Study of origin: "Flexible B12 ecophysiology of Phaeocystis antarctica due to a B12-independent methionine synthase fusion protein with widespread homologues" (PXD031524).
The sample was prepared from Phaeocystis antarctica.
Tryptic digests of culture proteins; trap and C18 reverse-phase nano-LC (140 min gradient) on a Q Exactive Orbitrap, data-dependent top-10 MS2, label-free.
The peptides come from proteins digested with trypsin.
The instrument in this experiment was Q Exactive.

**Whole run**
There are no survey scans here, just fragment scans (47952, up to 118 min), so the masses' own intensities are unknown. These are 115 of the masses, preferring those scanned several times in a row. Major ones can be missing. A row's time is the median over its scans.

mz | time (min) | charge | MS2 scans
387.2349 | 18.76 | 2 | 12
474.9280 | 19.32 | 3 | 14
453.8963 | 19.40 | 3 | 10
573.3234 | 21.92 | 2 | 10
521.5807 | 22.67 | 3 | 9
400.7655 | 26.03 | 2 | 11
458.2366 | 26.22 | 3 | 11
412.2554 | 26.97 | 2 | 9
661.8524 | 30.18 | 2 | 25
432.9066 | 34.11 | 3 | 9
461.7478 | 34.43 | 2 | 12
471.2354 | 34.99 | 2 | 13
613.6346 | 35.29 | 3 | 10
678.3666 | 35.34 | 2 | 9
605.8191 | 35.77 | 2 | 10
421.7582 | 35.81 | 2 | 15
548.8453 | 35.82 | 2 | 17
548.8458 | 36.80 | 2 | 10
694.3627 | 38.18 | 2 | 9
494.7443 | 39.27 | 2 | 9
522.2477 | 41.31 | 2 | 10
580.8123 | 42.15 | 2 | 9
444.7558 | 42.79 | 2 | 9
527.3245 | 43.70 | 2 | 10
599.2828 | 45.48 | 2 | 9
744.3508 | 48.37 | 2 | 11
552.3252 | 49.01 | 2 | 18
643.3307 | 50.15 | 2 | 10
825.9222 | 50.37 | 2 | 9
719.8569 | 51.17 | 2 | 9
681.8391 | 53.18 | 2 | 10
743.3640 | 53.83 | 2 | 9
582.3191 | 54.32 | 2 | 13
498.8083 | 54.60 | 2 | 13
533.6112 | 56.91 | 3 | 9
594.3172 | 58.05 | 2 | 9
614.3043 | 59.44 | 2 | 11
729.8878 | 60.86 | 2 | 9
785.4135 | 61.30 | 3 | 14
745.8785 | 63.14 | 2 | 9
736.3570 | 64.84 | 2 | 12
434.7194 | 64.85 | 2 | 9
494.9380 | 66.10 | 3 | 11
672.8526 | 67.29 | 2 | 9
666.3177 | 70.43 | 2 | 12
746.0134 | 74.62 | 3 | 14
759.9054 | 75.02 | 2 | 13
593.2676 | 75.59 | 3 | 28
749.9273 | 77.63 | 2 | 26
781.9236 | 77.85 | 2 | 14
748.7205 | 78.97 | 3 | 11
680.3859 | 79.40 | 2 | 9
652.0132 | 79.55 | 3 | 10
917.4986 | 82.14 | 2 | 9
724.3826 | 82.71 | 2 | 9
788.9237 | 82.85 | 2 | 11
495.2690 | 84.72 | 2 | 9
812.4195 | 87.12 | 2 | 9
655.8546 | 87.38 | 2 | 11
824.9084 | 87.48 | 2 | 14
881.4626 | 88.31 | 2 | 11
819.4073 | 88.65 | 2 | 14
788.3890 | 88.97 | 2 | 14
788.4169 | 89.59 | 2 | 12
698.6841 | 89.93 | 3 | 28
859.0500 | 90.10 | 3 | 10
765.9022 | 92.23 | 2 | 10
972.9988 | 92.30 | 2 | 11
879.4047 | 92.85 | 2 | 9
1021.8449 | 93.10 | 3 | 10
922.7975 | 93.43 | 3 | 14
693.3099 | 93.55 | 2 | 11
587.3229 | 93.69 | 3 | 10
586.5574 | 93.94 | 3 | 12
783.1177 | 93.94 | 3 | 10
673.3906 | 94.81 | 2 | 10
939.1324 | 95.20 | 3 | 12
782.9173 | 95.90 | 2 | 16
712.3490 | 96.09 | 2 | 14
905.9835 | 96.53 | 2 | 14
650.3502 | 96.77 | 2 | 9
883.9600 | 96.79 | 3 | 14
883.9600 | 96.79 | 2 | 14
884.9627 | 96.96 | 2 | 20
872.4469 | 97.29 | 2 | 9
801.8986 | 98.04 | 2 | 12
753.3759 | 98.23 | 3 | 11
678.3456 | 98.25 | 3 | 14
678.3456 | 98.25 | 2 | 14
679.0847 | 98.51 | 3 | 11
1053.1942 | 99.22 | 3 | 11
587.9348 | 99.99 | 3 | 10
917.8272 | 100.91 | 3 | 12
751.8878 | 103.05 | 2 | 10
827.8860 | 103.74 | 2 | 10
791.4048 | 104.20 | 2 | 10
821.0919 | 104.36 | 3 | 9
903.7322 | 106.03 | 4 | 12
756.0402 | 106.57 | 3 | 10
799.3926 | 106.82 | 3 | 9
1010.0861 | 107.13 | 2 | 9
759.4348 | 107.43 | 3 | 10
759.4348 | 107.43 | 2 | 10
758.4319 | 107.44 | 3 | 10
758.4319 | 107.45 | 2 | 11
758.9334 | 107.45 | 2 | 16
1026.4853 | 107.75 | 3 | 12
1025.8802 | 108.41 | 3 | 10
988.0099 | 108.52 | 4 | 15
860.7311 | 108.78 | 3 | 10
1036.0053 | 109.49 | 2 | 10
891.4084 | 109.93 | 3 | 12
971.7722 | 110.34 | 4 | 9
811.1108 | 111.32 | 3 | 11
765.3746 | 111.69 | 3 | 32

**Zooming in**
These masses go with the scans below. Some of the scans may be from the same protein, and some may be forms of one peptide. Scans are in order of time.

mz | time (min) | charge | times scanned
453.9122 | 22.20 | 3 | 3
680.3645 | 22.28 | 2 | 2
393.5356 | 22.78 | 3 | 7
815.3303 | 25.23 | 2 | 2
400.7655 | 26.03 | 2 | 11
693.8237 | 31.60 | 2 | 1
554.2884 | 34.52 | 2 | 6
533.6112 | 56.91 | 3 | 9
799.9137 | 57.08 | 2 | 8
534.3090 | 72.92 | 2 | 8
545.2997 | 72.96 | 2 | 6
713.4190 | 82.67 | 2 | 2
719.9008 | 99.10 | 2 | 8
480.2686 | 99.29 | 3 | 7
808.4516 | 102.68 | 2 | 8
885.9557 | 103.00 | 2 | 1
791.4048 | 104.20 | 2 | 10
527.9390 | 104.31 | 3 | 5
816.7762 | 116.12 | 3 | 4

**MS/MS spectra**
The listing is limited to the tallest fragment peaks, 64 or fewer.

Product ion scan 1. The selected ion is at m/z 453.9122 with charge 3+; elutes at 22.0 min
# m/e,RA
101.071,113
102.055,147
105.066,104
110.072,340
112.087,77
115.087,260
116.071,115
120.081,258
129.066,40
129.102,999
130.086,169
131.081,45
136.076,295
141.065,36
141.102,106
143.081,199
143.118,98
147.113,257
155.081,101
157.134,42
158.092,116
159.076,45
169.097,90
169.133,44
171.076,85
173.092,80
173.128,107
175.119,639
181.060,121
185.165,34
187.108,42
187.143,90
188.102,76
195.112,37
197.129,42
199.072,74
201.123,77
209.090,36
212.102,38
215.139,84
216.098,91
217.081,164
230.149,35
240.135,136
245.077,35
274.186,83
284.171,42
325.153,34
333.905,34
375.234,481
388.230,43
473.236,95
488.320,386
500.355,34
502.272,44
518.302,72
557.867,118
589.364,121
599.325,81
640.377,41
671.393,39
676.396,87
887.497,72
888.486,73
Peaks accounted for: 102.055 = immonium E, 112.087 = immonium R-NH3, 158.092 = y1-NH3, 175.119 = y1, 188.102 = a2, 199.072 = b2-NH3, 216.098 = b2, 274.186 = y2, 375.234 = y3, 473.236 = b4, 488.320 = y4, 589.364 = y5, 676.396 = y6, 887.497 = y8
Putative peptide: NTKEPNSTITVR 0.99
Source protein: Ribosomal protein L19 (rpl19, G9FI46)

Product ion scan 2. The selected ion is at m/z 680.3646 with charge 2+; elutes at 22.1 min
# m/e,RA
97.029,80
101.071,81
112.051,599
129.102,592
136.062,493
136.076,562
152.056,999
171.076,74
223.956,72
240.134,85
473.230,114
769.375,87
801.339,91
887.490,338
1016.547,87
Peaks accounted for: 473.230 = b4, 887.490 = y8, 1016.547 = y9
Putative peptide: NTKEPNSTITVR 0.60
Source protein: Ribosomal protein L19 (rpl19, G9FI46), if the peptide is right

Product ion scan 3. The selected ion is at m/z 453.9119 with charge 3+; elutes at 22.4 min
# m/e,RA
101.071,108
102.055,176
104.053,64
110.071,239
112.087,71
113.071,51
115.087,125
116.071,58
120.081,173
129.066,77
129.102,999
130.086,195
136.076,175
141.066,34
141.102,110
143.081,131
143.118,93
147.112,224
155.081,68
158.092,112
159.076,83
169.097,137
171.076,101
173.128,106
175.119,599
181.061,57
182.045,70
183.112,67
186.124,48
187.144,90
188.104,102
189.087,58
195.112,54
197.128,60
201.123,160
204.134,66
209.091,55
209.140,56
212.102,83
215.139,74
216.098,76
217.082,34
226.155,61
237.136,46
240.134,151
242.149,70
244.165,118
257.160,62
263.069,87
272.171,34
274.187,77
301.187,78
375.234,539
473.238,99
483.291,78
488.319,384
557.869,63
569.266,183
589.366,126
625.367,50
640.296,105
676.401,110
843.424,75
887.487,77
Same precursor as scan 1 and at about the same time. Recurring here: that scan's b4, y1, y2, y3, y4, y5, y6 and y8.
Peaks accounted for: 102.055 = immonium E, 112.087 = immonium R-NH3, 158.092 = y1-NH3, 175.119 = y1, 188.104 = a2, 216.098 = b2, 257.160 = y2-NH3, 274.187 = y2, 375.234 = y3, 473.238 = b4, 488.319 = y4, 589.366 = y5, 676.401 = y6, 887.487 = y8
Putative peptide: NTKEPNSTITVR 0.99
Source protein: Ribosomal protein L19 (rpl19, G9FI46)

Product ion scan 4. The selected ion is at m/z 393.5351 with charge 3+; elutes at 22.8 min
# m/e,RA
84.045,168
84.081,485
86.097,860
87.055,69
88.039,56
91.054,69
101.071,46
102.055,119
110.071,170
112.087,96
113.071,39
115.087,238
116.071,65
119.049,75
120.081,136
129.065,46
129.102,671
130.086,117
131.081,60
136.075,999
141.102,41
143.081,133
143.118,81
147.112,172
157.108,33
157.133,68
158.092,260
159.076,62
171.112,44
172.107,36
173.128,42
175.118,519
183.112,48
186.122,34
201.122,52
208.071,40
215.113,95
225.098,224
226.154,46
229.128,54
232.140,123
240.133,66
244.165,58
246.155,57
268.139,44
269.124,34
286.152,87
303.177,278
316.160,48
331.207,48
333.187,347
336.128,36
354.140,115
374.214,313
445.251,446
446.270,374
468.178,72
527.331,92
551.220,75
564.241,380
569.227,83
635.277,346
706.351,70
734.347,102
Peaks accounted for: 84.045 = immonium E-H2O, 88.039 = immonium D, 102.055 = a1, 112.087 = immonium R-NH3, 136.075 = immonium Y, 157.108 = y1-H2O, 158.092 = y1-NH3, 175.118 = y1, 215.113 = y2-NH3, 232.140 = y2, 268.139 = b2-H2O, 269.124 = b2-NH3, 286.152 = b2, 303.177 = y3, 374.214 = y4, 445.251 = y5, 564.241 = b4, 635.277 = b5, 706.351 = a6, 734.347 = b6
Putative peptide: ERYDAVAAAGR 0.99
Source protein: PBP domain-containing protein (PANT1444_LOCUS19991, A0A7S0I362)

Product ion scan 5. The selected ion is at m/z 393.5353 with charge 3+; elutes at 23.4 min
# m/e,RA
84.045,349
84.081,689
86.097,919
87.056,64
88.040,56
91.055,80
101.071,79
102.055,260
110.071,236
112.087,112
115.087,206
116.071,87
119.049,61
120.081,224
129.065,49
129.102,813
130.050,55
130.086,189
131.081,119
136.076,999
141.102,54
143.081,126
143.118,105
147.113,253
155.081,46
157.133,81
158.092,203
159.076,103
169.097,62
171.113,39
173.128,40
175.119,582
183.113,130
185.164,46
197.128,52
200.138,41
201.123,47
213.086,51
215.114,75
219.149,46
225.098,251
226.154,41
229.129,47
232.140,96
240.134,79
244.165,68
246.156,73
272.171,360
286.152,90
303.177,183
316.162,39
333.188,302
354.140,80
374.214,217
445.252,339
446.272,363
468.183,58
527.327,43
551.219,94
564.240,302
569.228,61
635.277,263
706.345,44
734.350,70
Same precursor as scan 4. Shared peaks include scan 4's b4, b5, b6, y1, y2, y3, y4 and y5.
Peaks accounted for: 84.045 = immonium E-H2O, 88.040 = immonium D, 102.055 = a1, 112.087 = immonium R-NH3, 136.076 = immonium Y, 158.092 = y1-NH3, 175.119 = y1, 215.114 = y2-NH3, 232.140 = y2, 286.152 = b2, 303.177 = y3, 374.214 = y4, 445.252 = y5, 564.240 = b4, 635.277 = b5, 734.350 = b6
Putative peptide: ERYDAVAAAGR 0.99
Source protein: PBP domain-containing protein (PANT1444_LOCUS19991, A0A7S0I362)

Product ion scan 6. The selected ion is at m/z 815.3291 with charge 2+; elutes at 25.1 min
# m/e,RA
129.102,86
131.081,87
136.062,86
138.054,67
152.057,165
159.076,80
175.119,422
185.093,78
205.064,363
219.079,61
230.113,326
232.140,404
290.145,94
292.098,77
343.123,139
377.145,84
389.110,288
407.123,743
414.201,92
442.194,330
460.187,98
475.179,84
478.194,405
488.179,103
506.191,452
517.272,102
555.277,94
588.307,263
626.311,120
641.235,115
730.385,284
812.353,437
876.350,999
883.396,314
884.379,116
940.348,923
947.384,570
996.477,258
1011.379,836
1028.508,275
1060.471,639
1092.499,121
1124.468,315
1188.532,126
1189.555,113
Peaks accounted for: 175.119 = y1, 185.093 = PS internal, 205.064 = b2, 232.140 = y2, 292.098 = b3, 343.123 = b4-CH4SO, 389.110 = b4-H2O, 407.123 = b4, 442.194 = b5-CH4SO, 478.194 = a5, 488.179 = b5-H2O, 506.191 = b5, 555.277 = b6-CH4SO, 626.311 = b7-CH4SO, 641.235 = y5, 940.348 = y8, 1011.379 = y9, 1124.468 = y10
Putative peptide: M(ox)GSDVIAPSDM(diox)MDGR 0.45; M(ox)GSDVIAPSDMM(diox)DGR 0.40
Source protein: Delta-aminolevulinic acid dehydratase (PANT1444_LOCUS9313, A0A7S0EJM0)

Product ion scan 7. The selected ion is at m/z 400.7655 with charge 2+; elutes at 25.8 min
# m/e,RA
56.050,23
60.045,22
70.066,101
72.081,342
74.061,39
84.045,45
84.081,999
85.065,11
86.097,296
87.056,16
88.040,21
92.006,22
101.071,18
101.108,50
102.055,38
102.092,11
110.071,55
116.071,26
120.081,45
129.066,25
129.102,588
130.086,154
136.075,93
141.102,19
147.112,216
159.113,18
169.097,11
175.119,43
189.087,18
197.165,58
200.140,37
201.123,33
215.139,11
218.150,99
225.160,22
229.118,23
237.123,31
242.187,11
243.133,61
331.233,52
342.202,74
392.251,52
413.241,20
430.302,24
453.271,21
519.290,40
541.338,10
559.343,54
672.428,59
Peaks accounted for: 72.081 = immonium V, 84.045 = immonium E-H2O, 84.081 = immonium K-NH3, 86.097 = immonium L/I, 101.108 = a1, 102.055 = immonium E, 129.102 = y1-H2O, 130.086 = y1-NH3, 147.112 = y1, 200.140 = y2-H2O, 201.123 = y2-NH3, 218.150 = y2, 225.160 = b2-NH3, 242.187 = b2, 331.233 = y3, 342.202 = LEV internal, 392.251 = precursor-NH3++, 413.241 = EVLA internal, 430.302 = y4, 453.271 = b4-NH3, 541.338 = y5-H2O, 559.343 = y5, 672.428 = y6
Putative peptide: KLEVLAK 0.99
Source protein: Phosphoglycerate kinase (PANT1444_LOCUS16923, A0A7S0F4H3)

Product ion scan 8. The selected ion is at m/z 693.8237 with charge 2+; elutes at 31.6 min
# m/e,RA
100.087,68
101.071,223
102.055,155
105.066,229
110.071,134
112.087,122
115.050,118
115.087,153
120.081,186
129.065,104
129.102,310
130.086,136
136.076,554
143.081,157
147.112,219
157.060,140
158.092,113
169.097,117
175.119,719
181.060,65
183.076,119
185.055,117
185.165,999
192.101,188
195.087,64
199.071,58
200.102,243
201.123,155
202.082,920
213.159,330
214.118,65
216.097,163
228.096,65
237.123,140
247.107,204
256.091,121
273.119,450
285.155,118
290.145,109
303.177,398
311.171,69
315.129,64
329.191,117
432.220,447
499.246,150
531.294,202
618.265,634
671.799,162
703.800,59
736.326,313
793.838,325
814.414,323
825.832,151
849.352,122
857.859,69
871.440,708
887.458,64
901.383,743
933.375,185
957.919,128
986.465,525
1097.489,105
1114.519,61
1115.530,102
Peaks accounted for: 101.071 = immonium Q, 102.055 = immonium E, 112.087 = immonium R-NH3, 158.092 = y1-NH3, 175.119 = y1, 185.055 = b2-NH3, 202.082 = b2, 256.091 = b3-NH3, 273.119 = b3, 303.177 = y2, 315.129 = AQD internal, 432.220 = y3, 814.414 = y6, 871.440 = y7, 986.465 = y8, 1097.489 = y9-NH3, 1114.519 = y9
Putative peptide: SNAQDGPWVEQR 0.99
Source protein: Delta-aminolevulinic acid dehydratase (PANT1444_LOCUS9313, A0A7S0EJM0)

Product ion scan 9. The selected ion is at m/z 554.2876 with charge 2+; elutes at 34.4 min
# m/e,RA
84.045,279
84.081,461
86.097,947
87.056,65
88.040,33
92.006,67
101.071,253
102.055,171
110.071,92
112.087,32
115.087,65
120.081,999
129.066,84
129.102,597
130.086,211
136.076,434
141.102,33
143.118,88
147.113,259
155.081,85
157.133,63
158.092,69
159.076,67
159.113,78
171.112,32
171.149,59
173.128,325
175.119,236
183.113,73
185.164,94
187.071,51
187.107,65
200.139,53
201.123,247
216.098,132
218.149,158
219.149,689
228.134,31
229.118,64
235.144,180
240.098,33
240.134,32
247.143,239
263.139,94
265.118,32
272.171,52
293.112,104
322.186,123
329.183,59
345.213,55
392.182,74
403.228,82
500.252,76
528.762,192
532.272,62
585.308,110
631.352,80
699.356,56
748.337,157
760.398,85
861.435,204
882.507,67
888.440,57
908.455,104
Peaks accounted for: 84.045 = immonium E-H2O, 84.081 = immonium K-NH3, 86.097 = immonium L/I, 101.071 = immonium Q, 102.055 = immonium E, 120.081 = immonium F, 129.102 = y1-H2O, 130.086 = y1-NH3, 147.113 = y1, 159.076 = EG-CO internal, 187.071 = EG internal, 200.139 = y2-H2O, 201.123 = y2-NH3, 218.149 = y2, 219.149 = a2, 247.143 = b2, 329.183 = y3-NH3, 403.228 = y4, 532.272 = y5, 861.435 = y8
Putative peptide: FVLSEEGQAK 0.99
Source protein: PBP domain-containing protein (PANT1444_LOCUS19991, A0A7S0I362)

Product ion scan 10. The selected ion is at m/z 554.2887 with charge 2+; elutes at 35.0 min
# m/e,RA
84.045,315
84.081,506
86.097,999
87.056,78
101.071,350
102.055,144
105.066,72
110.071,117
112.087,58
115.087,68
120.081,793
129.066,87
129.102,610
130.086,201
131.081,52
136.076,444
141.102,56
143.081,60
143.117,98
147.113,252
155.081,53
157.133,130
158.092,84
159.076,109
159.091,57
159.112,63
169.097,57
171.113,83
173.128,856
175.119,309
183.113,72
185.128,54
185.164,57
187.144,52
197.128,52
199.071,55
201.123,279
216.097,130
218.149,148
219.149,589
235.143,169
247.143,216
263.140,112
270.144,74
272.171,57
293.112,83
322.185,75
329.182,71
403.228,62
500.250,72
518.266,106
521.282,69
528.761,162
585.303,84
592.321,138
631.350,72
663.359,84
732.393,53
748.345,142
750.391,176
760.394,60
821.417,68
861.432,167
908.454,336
Same precursor as scan 9. Shared peaks include that scan's b2, y1, y2, y4 and y8.
Peaks accounted for: 84.045 = immonium E-H2O, 84.081 = immonium K-NH3, 86.097 = immonium L/I, 101.071 = immonium Q, 102.055 = immonium E, 120.081 = immonium F, 129.102 = y1-H2O, 130.086 = y1-NH3, 147.113 = y1, 201.123 = y2-NH3, 218.149 = y2, 219.149 = a2, 247.143 = b2, 329.182 = y3-NH3, 403.228 = y4, 748.345 = y7, 861.432 = y8
Putative peptide: FVLSEEGQAK 0.99
Source protein: PBP domain-containing protein (PANT1444_LOCUS19991, A0A7S0I362)

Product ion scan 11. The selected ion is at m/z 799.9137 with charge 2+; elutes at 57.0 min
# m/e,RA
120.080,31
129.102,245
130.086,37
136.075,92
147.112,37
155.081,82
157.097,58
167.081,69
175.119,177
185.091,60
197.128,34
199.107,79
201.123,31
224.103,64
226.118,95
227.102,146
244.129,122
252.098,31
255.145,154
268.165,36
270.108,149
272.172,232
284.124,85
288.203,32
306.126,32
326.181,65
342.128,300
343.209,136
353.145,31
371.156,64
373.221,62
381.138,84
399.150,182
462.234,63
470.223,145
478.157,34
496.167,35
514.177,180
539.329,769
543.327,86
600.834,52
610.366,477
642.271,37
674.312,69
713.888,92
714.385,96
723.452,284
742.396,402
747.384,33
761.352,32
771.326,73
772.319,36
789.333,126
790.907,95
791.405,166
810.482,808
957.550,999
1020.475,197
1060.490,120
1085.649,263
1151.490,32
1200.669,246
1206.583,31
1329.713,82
Peaks accounted for: 120.080 = immonium F, 155.081 = GP internal, 175.119 = y1, 197.128 = PV internal, 199.107 = PE-CO internal, 201.123 = SL internal, 227.102 = PE internal, 244.129 = DK internal, 252.098 = b3-H2O, 255.145 = y2-NH3, 268.165 = APV internal, 270.108 = b3, 272.172 = y2, 284.124 = GPE internal, 326.181 = y3-NH3, 342.128 = PED internal, 343.209 = y3, 371.156 = a4, 381.138 = b4-H2O, 399.150 = b4, 470.223 = PEDK internal, 496.167 = b5-H2O, 514.177 = b5, 539.329 = y5, 543.327 = y10++, 600.834 = y11++, 610.366 = y6, 642.271 = b6, 713.888 = y13++, 714.385 = y13++ isotope, 723.452 = y7, 742.396 = y14++, 771.326 = b7-H2O, 772.319 = b7-NH3, 789.333 = b7, 790.907 = precursor-H2O++, 791.405 = precursor-NH3++, 810.482 = y8, 957.550 = y9, 1060.490 = b10, 1085.649 = y10, 1200.669 = y11, 1329.713 = y12
Putative peptide: DGPEDKFSLAPVAPR 0.99
Source protein: Phosphoglycerate kinase (PANT1444_LOCUS16923, A0A7S0F4H3)

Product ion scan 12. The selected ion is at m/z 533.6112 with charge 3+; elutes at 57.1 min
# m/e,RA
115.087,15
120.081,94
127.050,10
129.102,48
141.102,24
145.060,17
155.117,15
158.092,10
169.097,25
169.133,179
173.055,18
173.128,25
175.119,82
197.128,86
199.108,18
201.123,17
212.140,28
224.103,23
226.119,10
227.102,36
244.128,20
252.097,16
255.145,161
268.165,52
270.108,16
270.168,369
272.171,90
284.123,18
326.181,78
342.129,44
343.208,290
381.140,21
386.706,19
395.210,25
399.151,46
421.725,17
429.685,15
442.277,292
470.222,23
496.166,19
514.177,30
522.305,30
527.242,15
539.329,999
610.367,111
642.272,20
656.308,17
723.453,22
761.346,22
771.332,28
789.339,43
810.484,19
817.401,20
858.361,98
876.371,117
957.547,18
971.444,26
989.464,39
Same neutral mass as scan 11, in a different charge state and at about the same time. Shared peaks include that scan's y1, y2, y3, y5, y6, y7, y8 and y9.
Peaks accounted for: 120.081 = immonium F, 141.102 = AP-CO internal, 145.060 = a2, 158.092 = y1-NH3, 169.097 = AP internal, 169.133 = PV-CO internal, 173.055 = b2, 173.128 = SL-CO internal, 175.119 = y1, 197.128 = PV internal, 199.108 = PE-CO internal, 201.123 = SL internal, 227.102 = PE internal, 244.128 = DK internal, 252.097 = b3-H2O, 255.145 = y2-NH3, 268.165 = APV internal, 270.108 = b3, 270.168 = y5++, 272.171 = y2, 284.123 = GPE internal, 326.181 = y3-NH3, 342.129 = PED internal, 343.208 = y3, 381.140 = b4-H2O, 399.151 = b4, 429.685 = b8-H2O++, 442.277 = y4, 470.222 = PEDK internal, 496.166 = b5-H2O, 514.177 = b5, 522.305 = y5-NH3, 539.329 = y5, 610.367 = y6, 642.272 = b6, 723.453 = y7, 761.346 = a7, 771.332 = b7-H2O, 789.339 = b7, 810.484 = y8, 858.361 = b8-H2O, 876.371 = b8, 957.547 = y9, 971.444 = b9-H2O, 989.464 = b9
Putative peptide: DGPEDKFSLAPVAPR 0.99
Source protein: Phosphoglycerate kinase (PANT1444_LOCUS16923, A0A7S0F4H3)

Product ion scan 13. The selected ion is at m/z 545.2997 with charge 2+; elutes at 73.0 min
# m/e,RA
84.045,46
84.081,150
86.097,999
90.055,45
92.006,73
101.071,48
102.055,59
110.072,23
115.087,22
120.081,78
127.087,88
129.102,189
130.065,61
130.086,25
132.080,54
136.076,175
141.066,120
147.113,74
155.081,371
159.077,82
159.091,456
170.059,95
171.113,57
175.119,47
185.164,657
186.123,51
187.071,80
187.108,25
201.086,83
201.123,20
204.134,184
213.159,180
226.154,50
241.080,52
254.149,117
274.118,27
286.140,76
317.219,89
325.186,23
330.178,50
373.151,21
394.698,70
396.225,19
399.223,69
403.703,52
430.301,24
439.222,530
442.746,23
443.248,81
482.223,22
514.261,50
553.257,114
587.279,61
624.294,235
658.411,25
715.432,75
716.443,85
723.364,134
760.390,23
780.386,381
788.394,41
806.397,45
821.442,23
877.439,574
Peaks accounted for: 84.045 = immonium Q-NH3, 86.097 = immonium L/I, 90.055 = y1, 101.071 = immonium Q, 127.087 = PG-CO internal, 155.081 = PG internal, 171.113 = VA internal, 185.164 = a2, 213.159 = b2, 241.080 = y2, 254.149 = PGV internal, 325.186 = PGVA internal, 396.225 = PGVAA internal, 482.223 = y4, 553.257 = y5, 624.294 = y6, 723.364 = y7, 780.386 = y8, 877.439 = y9
Putative peptide: VLPGVAALQEA with a sodium ion in place of a proton (+21.982 Da) (unlocalised) 0.90
Source protein: Phosphoglycerate kinase (PANT1444_LOCUS16923, A0A7S0F4H3)

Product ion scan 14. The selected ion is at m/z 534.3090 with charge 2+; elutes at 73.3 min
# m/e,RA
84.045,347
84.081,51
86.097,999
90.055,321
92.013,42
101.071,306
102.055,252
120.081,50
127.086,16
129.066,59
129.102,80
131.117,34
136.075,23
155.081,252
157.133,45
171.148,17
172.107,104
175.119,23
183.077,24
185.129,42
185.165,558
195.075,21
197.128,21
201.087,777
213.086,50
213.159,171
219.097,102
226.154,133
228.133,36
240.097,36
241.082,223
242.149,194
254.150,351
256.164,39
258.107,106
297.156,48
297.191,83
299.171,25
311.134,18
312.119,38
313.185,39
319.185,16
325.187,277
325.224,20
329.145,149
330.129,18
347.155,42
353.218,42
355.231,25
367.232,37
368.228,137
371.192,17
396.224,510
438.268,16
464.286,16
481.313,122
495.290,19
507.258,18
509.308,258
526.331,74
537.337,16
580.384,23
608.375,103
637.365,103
Relative to scan 13, this peptide measures about 21.98 Da lighter. The peaks in common include scan 13's b2 and y1. Moved by the same mass: that scan's y2 to 219.097.
Peaks accounted for: 84.045 = immonium E-H2O, 86.097 = immonium L/I, 90.055 = y1, 101.071 = immonium Q, 102.055 = immonium E, 127.086 = PG-CO internal, 155.081 = PG internal, 157.133 = AL-CO internal, 185.129 = AL internal, 185.165 = a2, 201.087 = y2-H2O, 213.159 = b2, 219.097 = y2, 228.133 = GVA internal, 240.097 = QE-H2O internal, 242.149 = LQ internal, 254.150 = PGV internal, 256.164 = AAL internal, 258.107 = QE internal, 299.171 = GVAA internal, 313.185 = ALQ internal, 325.187 = PGVA internal, 329.145 = y3-H2O, 330.129 = y3-NH3, 347.155 = y3, 355.231 = VAAL internal, 367.232 = b4, 371.192 = LQE internal, 396.224 = PGVAA internal, 509.308 = PGVAAL internal, 537.337 = b6, 580.384 = a7, 608.375 = b7
Putative peptide: VLPGVAALQEA 0.99
Source protein: Phosphoglycerate kinase (PANT1444_LOCUS16923, A0A7S0F4H3)

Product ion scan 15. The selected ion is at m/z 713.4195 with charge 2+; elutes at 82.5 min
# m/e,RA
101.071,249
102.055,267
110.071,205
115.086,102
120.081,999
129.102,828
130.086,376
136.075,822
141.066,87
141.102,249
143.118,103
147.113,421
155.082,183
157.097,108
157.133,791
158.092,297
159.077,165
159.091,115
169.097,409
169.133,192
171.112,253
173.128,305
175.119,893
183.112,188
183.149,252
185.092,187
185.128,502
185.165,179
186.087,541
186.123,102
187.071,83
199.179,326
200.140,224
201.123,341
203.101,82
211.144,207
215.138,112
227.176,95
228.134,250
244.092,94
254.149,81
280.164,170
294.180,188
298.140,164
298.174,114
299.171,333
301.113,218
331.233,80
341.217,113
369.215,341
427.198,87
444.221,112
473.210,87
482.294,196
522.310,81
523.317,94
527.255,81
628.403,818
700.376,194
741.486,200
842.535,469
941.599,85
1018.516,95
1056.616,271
Peaks accounted for: 129.102 = y1-H2O, 130.086 = y1-NH3, 147.113 = y1, 157.133 = a2, 185.128 = b2, 280.164 = LPS-H2O internal, 298.174 = LPS internal, 299.171 = b3, 301.113 = NAD internal, 331.233 = y3, 369.215 = PSLA internal, 482.294 = PSLAI internal, 628.403 = y6, 741.486 = y7, 842.535 = y8, 941.599 = y9
Putative peptide: ALNADVTLPSLAIK 0.99
Source protein: PBP domain-containing protein (PANT1444_LOCUS19991, A0A7S0I362)

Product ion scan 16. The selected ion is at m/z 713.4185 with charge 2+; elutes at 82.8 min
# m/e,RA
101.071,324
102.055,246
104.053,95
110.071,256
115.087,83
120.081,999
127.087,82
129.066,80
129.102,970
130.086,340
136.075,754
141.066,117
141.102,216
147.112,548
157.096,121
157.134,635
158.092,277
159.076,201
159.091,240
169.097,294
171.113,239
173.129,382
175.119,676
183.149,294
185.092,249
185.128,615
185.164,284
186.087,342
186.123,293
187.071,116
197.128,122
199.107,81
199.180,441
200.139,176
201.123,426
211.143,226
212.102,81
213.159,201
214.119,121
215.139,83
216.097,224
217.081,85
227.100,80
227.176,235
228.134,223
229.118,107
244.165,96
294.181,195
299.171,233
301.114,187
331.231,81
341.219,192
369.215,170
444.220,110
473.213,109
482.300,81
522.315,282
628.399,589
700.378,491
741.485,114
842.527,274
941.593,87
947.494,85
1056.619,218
Same precursor as scan 15 and at about the same time. Recurring here: that scan's b2, b3, y1, y3, y6, y7, y8 and y9.
Peaks accounted for: 129.102 = y1-H2O, 130.086 = y1-NH3, 147.112 = y1, 157.134 = a2, 185.128 = b2, 299.171 = b3, 301.114 = NAD internal, 331.231 = y3, 628.399 = y6, 741.485 = y7, 842.527 = y8, 941.593 = y9, 1056.619 = y10
Putative peptide: ALNADVTLPSLAIK 0.99
Source protein: PBP domain-containing protein (PANT1444_LOCUS19991, A0A7S0I362)

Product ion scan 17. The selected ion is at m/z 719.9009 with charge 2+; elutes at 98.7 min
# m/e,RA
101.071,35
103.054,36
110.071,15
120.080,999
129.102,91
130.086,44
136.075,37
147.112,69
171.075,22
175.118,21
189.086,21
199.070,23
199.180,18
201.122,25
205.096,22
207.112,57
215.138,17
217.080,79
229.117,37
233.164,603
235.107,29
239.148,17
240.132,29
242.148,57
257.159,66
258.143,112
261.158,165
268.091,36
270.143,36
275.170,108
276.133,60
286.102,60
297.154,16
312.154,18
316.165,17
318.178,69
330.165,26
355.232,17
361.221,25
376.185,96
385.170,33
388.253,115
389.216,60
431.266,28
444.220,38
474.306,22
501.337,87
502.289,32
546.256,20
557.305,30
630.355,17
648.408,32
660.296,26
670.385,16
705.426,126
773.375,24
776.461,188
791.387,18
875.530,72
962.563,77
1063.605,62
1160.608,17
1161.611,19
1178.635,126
Peaks accounted for: 101.071 = immonium Q, 120.080 = immonium F, 129.102 = y1-H2O, 130.086 = y1-NH3, 147.112 = y1, 171.075 = TS-H2O internal, 189.086 = TS internal, 199.070 = DT-H2O internal, 201.122 = LD-CO internal, 205.096 = GF internal, 217.080 = DT internal, 229.117 = LD internal, 233.164 = a2, 242.148 = LQ internal, 257.159 = y2-H2O, 258.143 = y2-NH3, 261.158 = b2, 275.170 = y2, 276.133 = AGF internal, 312.154 = LDT-H2O internal, 318.178 = GFL internal, 330.165 = LDT internal, 355.232 = LLQ internal, 376.185 = b3, 388.253 = y3, 389.216 = AGFL internal, 431.266 = GFLL internal, 501.337 = y4, 546.256 = b5-H2O, 648.408 = y5, 705.426 = y6, 773.375 = b8-H2O, 776.461 = y7, 791.387 = b8, 875.530 = y8, 962.563 = y9, 1063.605 = y10, 1161.611 = y11-NH3, 1178.635 = y11
Putative peptide: FLDTSVAGFLLQK 0.99
Source protein: Phosphoglycerate kinase (PANT1444_LOCUS16923, A0A7S0F4H3)

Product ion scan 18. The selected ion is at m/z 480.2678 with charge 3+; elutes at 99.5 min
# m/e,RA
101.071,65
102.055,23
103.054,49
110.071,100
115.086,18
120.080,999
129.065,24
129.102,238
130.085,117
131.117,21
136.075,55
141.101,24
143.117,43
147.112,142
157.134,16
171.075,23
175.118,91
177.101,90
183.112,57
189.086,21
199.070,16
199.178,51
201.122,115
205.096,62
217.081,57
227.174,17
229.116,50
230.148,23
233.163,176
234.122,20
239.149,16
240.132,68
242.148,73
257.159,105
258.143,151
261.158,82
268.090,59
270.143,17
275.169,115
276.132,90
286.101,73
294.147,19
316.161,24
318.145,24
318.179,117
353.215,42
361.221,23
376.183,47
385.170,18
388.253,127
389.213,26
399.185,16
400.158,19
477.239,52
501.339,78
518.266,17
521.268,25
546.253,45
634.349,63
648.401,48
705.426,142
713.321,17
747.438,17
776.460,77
Same neutral mass as scan 17, in a different charge state. Shared peaks include that scan's b3, y1, y2, y3, y4, y5, y6 and y7.
Peaks accounted for: 101.071 = immonium Q, 120.080 = immonium F, 129.065 = AG internal, 129.102 = y1-H2O, 130.085 = y1-NH3, 147.112 = y1, 171.075 = TS-H2O internal, 177.101 = GF-CO internal, 189.086 = TS internal, 199.070 = DT-H2O internal, 199.178 = LL-CO internal, 201.122 = LD-CO internal, 205.096 = GF internal, 217.081 = DT internal, 227.174 = LL internal, 229.116 = LD internal, 233.163 = a2, 242.148 = LQ internal, 257.159 = y2-H2O, 258.143 = y2-NH3, 261.158 = b2, 275.169 = y2, 276.132 = AGF internal, 318.179 = GFL internal, 353.215 = y6++, 376.183 = b3, 388.253 = y3, 389.213 = AGFL internal, 501.339 = y4, 546.253 = b5-H2O, 648.401 = y5, 705.426 = y6, 776.460 = y7
Putative peptide: FLDTSVAGFLLQK 0.99
Source protein: Phosphoglycerate kinase (PANT1444_LOCUS16923, A0A7S0F4H3)

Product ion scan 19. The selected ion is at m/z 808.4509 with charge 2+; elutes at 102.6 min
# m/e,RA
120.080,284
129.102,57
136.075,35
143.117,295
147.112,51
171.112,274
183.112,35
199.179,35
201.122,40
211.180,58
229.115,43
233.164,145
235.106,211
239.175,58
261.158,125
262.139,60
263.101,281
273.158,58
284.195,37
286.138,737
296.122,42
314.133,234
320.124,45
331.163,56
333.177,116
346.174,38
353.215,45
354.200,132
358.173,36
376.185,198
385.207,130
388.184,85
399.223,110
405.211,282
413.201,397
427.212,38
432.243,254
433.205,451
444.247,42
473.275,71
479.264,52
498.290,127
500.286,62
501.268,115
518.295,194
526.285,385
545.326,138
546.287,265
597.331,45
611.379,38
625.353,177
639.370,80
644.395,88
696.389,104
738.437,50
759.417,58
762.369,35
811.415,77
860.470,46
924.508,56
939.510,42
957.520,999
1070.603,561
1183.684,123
Peaks accounted for: 120.080 = immonium F, 129.102 = y1-H2O, 143.117 = a2, 147.112 = y1, 171.112 = b2, 201.122 = ID-CO internal, 229.115 = ID internal, 233.164 = FI-CO internal, 235.106 = DF-CO internal, 261.158 = FI internal, 262.139 = y2, 263.101 = DF internal, 284.195 = IVA internal, 286.138 = b3, 296.122 = PTD-H2O internal, 314.133 = PTD internal, 333.177 = y3, 376.185 = IDF internal, 399.223 = IVAD internal, 405.211 = a4, 413.201 = PTDV internal, 432.243 = y4, 433.205 = b4, 479.264 = y9++, 518.295 = a5, 526.285 = PTDVI internal, 545.326 = y5, 546.287 = b5, 625.353 = PTDVIV internal, 644.395 = y6, 759.417 = y7, 860.470 = y8, 939.510 = y9-H2O, 957.520 = y9, 1070.603 = y10, 1183.684 = y11
Putative peptide: GIDFILPTDVIVADK 0.99
Source protein: Phosphoglycerate kinase (PANT1444_LOCUS16923, A0A7S0F4H3)

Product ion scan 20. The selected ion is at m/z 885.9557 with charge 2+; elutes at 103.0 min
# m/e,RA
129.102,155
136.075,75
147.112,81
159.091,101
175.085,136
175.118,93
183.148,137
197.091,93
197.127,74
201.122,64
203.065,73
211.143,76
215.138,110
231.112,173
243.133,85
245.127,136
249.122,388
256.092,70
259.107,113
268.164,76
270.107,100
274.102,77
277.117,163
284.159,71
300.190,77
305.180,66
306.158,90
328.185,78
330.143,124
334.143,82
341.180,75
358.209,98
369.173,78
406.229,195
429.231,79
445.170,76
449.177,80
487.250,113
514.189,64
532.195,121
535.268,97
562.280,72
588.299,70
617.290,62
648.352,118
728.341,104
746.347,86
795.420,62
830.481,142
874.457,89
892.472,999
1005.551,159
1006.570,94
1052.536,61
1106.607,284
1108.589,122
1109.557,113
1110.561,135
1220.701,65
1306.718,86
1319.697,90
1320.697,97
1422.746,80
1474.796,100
Peaks accounted for: none made
Putative peptide: no peptide assigned

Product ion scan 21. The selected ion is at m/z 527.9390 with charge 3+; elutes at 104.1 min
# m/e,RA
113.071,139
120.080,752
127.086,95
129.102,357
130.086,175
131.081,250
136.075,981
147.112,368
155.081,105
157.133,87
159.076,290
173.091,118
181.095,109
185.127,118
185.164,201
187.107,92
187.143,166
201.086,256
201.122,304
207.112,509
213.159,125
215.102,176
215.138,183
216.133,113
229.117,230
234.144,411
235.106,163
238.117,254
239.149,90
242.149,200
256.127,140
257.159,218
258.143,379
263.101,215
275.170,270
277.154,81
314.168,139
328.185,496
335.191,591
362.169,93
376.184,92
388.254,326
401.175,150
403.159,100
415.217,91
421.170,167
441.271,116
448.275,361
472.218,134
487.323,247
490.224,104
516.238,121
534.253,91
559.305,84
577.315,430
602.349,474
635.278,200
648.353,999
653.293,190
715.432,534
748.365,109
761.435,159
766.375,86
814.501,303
Peaks accounted for: 120.080 = immonium F, 129.102 = y1-H2O, 130.086 = y1-NH3, 131.081 = a2, 147.112 = y1, 159.076 = b2, 216.133 = y2-H2O, 234.144 = y2, 314.168 = LAE internal, 335.191 = y3, 376.184 = FDI internal, 403.159 = b4-H2O, 415.217 = TLAE internal, 421.170 = b4, 448.275 = y4, 516.238 = b5-H2O, 534.253 = b5, 559.305 = y5-H2O, 577.315 = y5, 648.353 = y6, 761.435 = y7
Putative peptide: GTFDIADTLAEITSK 0.99
Source protein: Phosphoglycerate kinase (PANT1444_LOCUS16923, A0A7S0F4H3)

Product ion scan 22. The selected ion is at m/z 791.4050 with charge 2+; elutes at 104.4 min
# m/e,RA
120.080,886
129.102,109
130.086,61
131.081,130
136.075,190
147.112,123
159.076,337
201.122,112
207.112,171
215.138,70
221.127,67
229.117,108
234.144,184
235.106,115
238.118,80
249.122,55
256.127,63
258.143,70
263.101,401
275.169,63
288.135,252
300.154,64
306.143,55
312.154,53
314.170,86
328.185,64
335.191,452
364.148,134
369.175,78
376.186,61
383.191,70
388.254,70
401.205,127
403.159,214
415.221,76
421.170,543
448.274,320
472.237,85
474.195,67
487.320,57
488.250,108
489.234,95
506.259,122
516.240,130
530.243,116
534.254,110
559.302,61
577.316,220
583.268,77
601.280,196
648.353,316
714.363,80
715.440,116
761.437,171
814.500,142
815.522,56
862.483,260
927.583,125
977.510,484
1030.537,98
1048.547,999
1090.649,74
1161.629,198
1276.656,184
Same neutral mass as scan 21, at another charge and at about the same time. Recurring here: that scan's b5, y1, y2, y3, y4, y5, y6 and y7.
Peaks accounted for: 120.080 = immonium F, 129.102 = y1-H2O, 130.086 = y1-NH3, 131.081 = a2, 147.112 = y1, 159.076 = b2, 201.122 = DI-CO internal, 215.138 = TL internal, 221.127 = TF-CO internal, 229.117 = DI internal, 234.144 = y2, 235.106 = FD-CO internal, 249.122 = TF internal, 263.101 = FD internal, 288.135 = b3-H2O, 300.154 = DIA internal, 306.143 = b3, 314.170 = LAE internal, 335.191 = y3, 364.148 = TFD internal, 376.186 = FDI internal, 403.159 = b4-H2O, 421.170 = b4, 448.274 = y4, 506.259 = a5, 516.240 = b5-H2O, 534.254 = b5, 559.302 = y5-H2O, 577.316 = y5, 648.353 = y6, 761.437 = y7, 862.483 = y8, 977.510 = y9, 1030.537 = y10-H2O, 1048.547 = y10, 1161.629 = y11, 1276.656 = y12
Putative peptide: GTFDIADTLAEITSK 0.99
Source protein: Phosphoglycerate kinase (PANT1444_LOCUS16923, A0A7S0F4H3)

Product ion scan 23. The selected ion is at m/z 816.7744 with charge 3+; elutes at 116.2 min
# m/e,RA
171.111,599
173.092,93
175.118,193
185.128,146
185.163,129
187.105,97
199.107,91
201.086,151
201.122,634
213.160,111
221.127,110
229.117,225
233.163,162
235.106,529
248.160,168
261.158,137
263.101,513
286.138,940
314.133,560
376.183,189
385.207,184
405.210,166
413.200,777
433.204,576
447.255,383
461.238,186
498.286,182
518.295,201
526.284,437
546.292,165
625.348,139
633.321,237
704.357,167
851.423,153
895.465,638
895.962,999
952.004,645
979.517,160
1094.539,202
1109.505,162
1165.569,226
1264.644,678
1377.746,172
Against scan 19, the neutral mass is about 832.41 Da heavier. Recurring here: scan 19's b2, b3, b4 and b5. Shifted by that mass: that scan's y1 to 979.517 (y9 here), y2 to 1094.539 (y10 here), y3 to 1165.569 (y11 here), y4 to 1264.644 (y12 here), y5 to 1377.746 (y13 here).
Peaks accounted for: 171.111 = b2, 185.163 = VI-CO internal, 199.107 = PT internal, 201.122 = ID-CO internal, 213.160 = VI internal, 229.117 = ID internal, 233.163 = FI-CO internal, 235.106 = DF-CO internal, 248.160 = y2, 261.158 = FI internal, 263.101 = DF internal, 286.138 = b3, 314.133 = PTD internal, 376.183 = IDF internal, 405.210 = a4, 413.200 = PTDV internal, 433.204 = b4, 447.255 = y4, 518.295 = a5, 526.284 = PTDVI internal, 546.292 = b5, 633.321 = y6, 704.357 = y7, 851.423 = y8, 895.465 = y17++, 895.962 = y17++ isotope, 952.004 = y18++, 979.517 = y9, 1094.539 = y10, 1165.569 = y11, 1264.644 = y12, 1377.746 = y13
Putative peptide: GIDFILPTDVIVADKFAADAQTK 0.99
Source protein: Phosphoglycerate kinase (PANT1444_LOCUS16923, A0A7S0F4H3)

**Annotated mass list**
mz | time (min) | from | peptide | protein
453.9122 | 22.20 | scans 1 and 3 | NTKEPNSTITVR | rpl19
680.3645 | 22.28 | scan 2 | NTKEPNSTITVR (uncertain) | rpl19, if the peptide is right
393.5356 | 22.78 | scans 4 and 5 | ERYDAVAAAGR | PBP domain-containing protein (A0A7S0I362)
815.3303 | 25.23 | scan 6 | M(ox)GSDVIAPSDM(diox)MDGR (site uncertain) | Delta-aminolevulinic acid dehydratase (A0A7S0EJM0)
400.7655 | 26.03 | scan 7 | KLEVLAK | Phosphoglycerate kinase (A0A7S0F4H3)
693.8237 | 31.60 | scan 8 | SNAQDGPWVEQR | Delta-aminolevulinic acid dehydratase (A0A7S0EJM0)
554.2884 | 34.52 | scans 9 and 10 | FVLSEEGQAK | PBP domain-containing protein (A0A7S0I362)
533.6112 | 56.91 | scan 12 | DGPEDKFSLAPVAPR | Phosphoglycerate kinase (A0A7S0F4H3)
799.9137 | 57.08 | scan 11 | DGPEDKFSLAPVAPR | Phosphoglycerate kinase (A0A7S0F4H3)
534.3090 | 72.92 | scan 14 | VLPGVAALQEA | Phosphoglycerate kinase (A0A7S0F4H3)
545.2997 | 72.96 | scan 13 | VLPGVAALQEA with a sodium ion in place of a proton (+21.982 Da); the site is not settled | Phosphoglycerate kinase (A0A7S0F4H3)
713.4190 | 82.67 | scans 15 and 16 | ALNADVTLPSLAIK | PBP domain-containing protein (A0A7S0I362)
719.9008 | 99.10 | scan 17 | FLDTSVAGFLLQK | Phosphoglycerate kinase (A0A7S0F4H3)
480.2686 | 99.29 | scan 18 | FLDTSVAGFLLQK | Phosphoglycerate kinase (A0A7S0F4H3)
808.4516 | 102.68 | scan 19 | GIDFILPTDVIVADK | Phosphoglycerate kinase (A0A7S0F4H3)
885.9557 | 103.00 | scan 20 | unlabelled | -
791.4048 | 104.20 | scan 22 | GTFDIADTLAEITSK | Phosphoglycerate kinase (A0A7S0F4H3)
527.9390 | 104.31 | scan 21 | GTFDIADTLAEITSK | Phosphoglycerate kinase (A0A7S0F4H3)
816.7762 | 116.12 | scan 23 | GIDFILPTDVIVADKFAADAQTK | Phosphoglycerate kinase (A0A7S0F4H3)

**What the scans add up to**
- Scans 4, 5, 9, 10, 15 and 16: 3 peptides of PBP domain-containing protein (PANT1444_LOCUS19991, A0A7S0I362). These scans cover residues 58-68, 118-131 and 290-299 of its 417 residues.
- Scans 6 and 8: 2 peptides of Delta-aminolevulinic acid dehydratase (PANT1444_LOCUS9313, A0A7S0EJM0). These scans cover residues 56-67 and 220-234 of its 391 residues.
- Scans 7, 11, 12, 13, 14, 17, 18, 19, 21, 22 and 23: 7 peptides of Phosphoglycerate kinase (PANT1444_LOCUS16923, A0A7S0F4H3). These scans cover residues 103-117, 200-212, 287-293, 296-318, 369-383 and 426-436 of its 436 residues.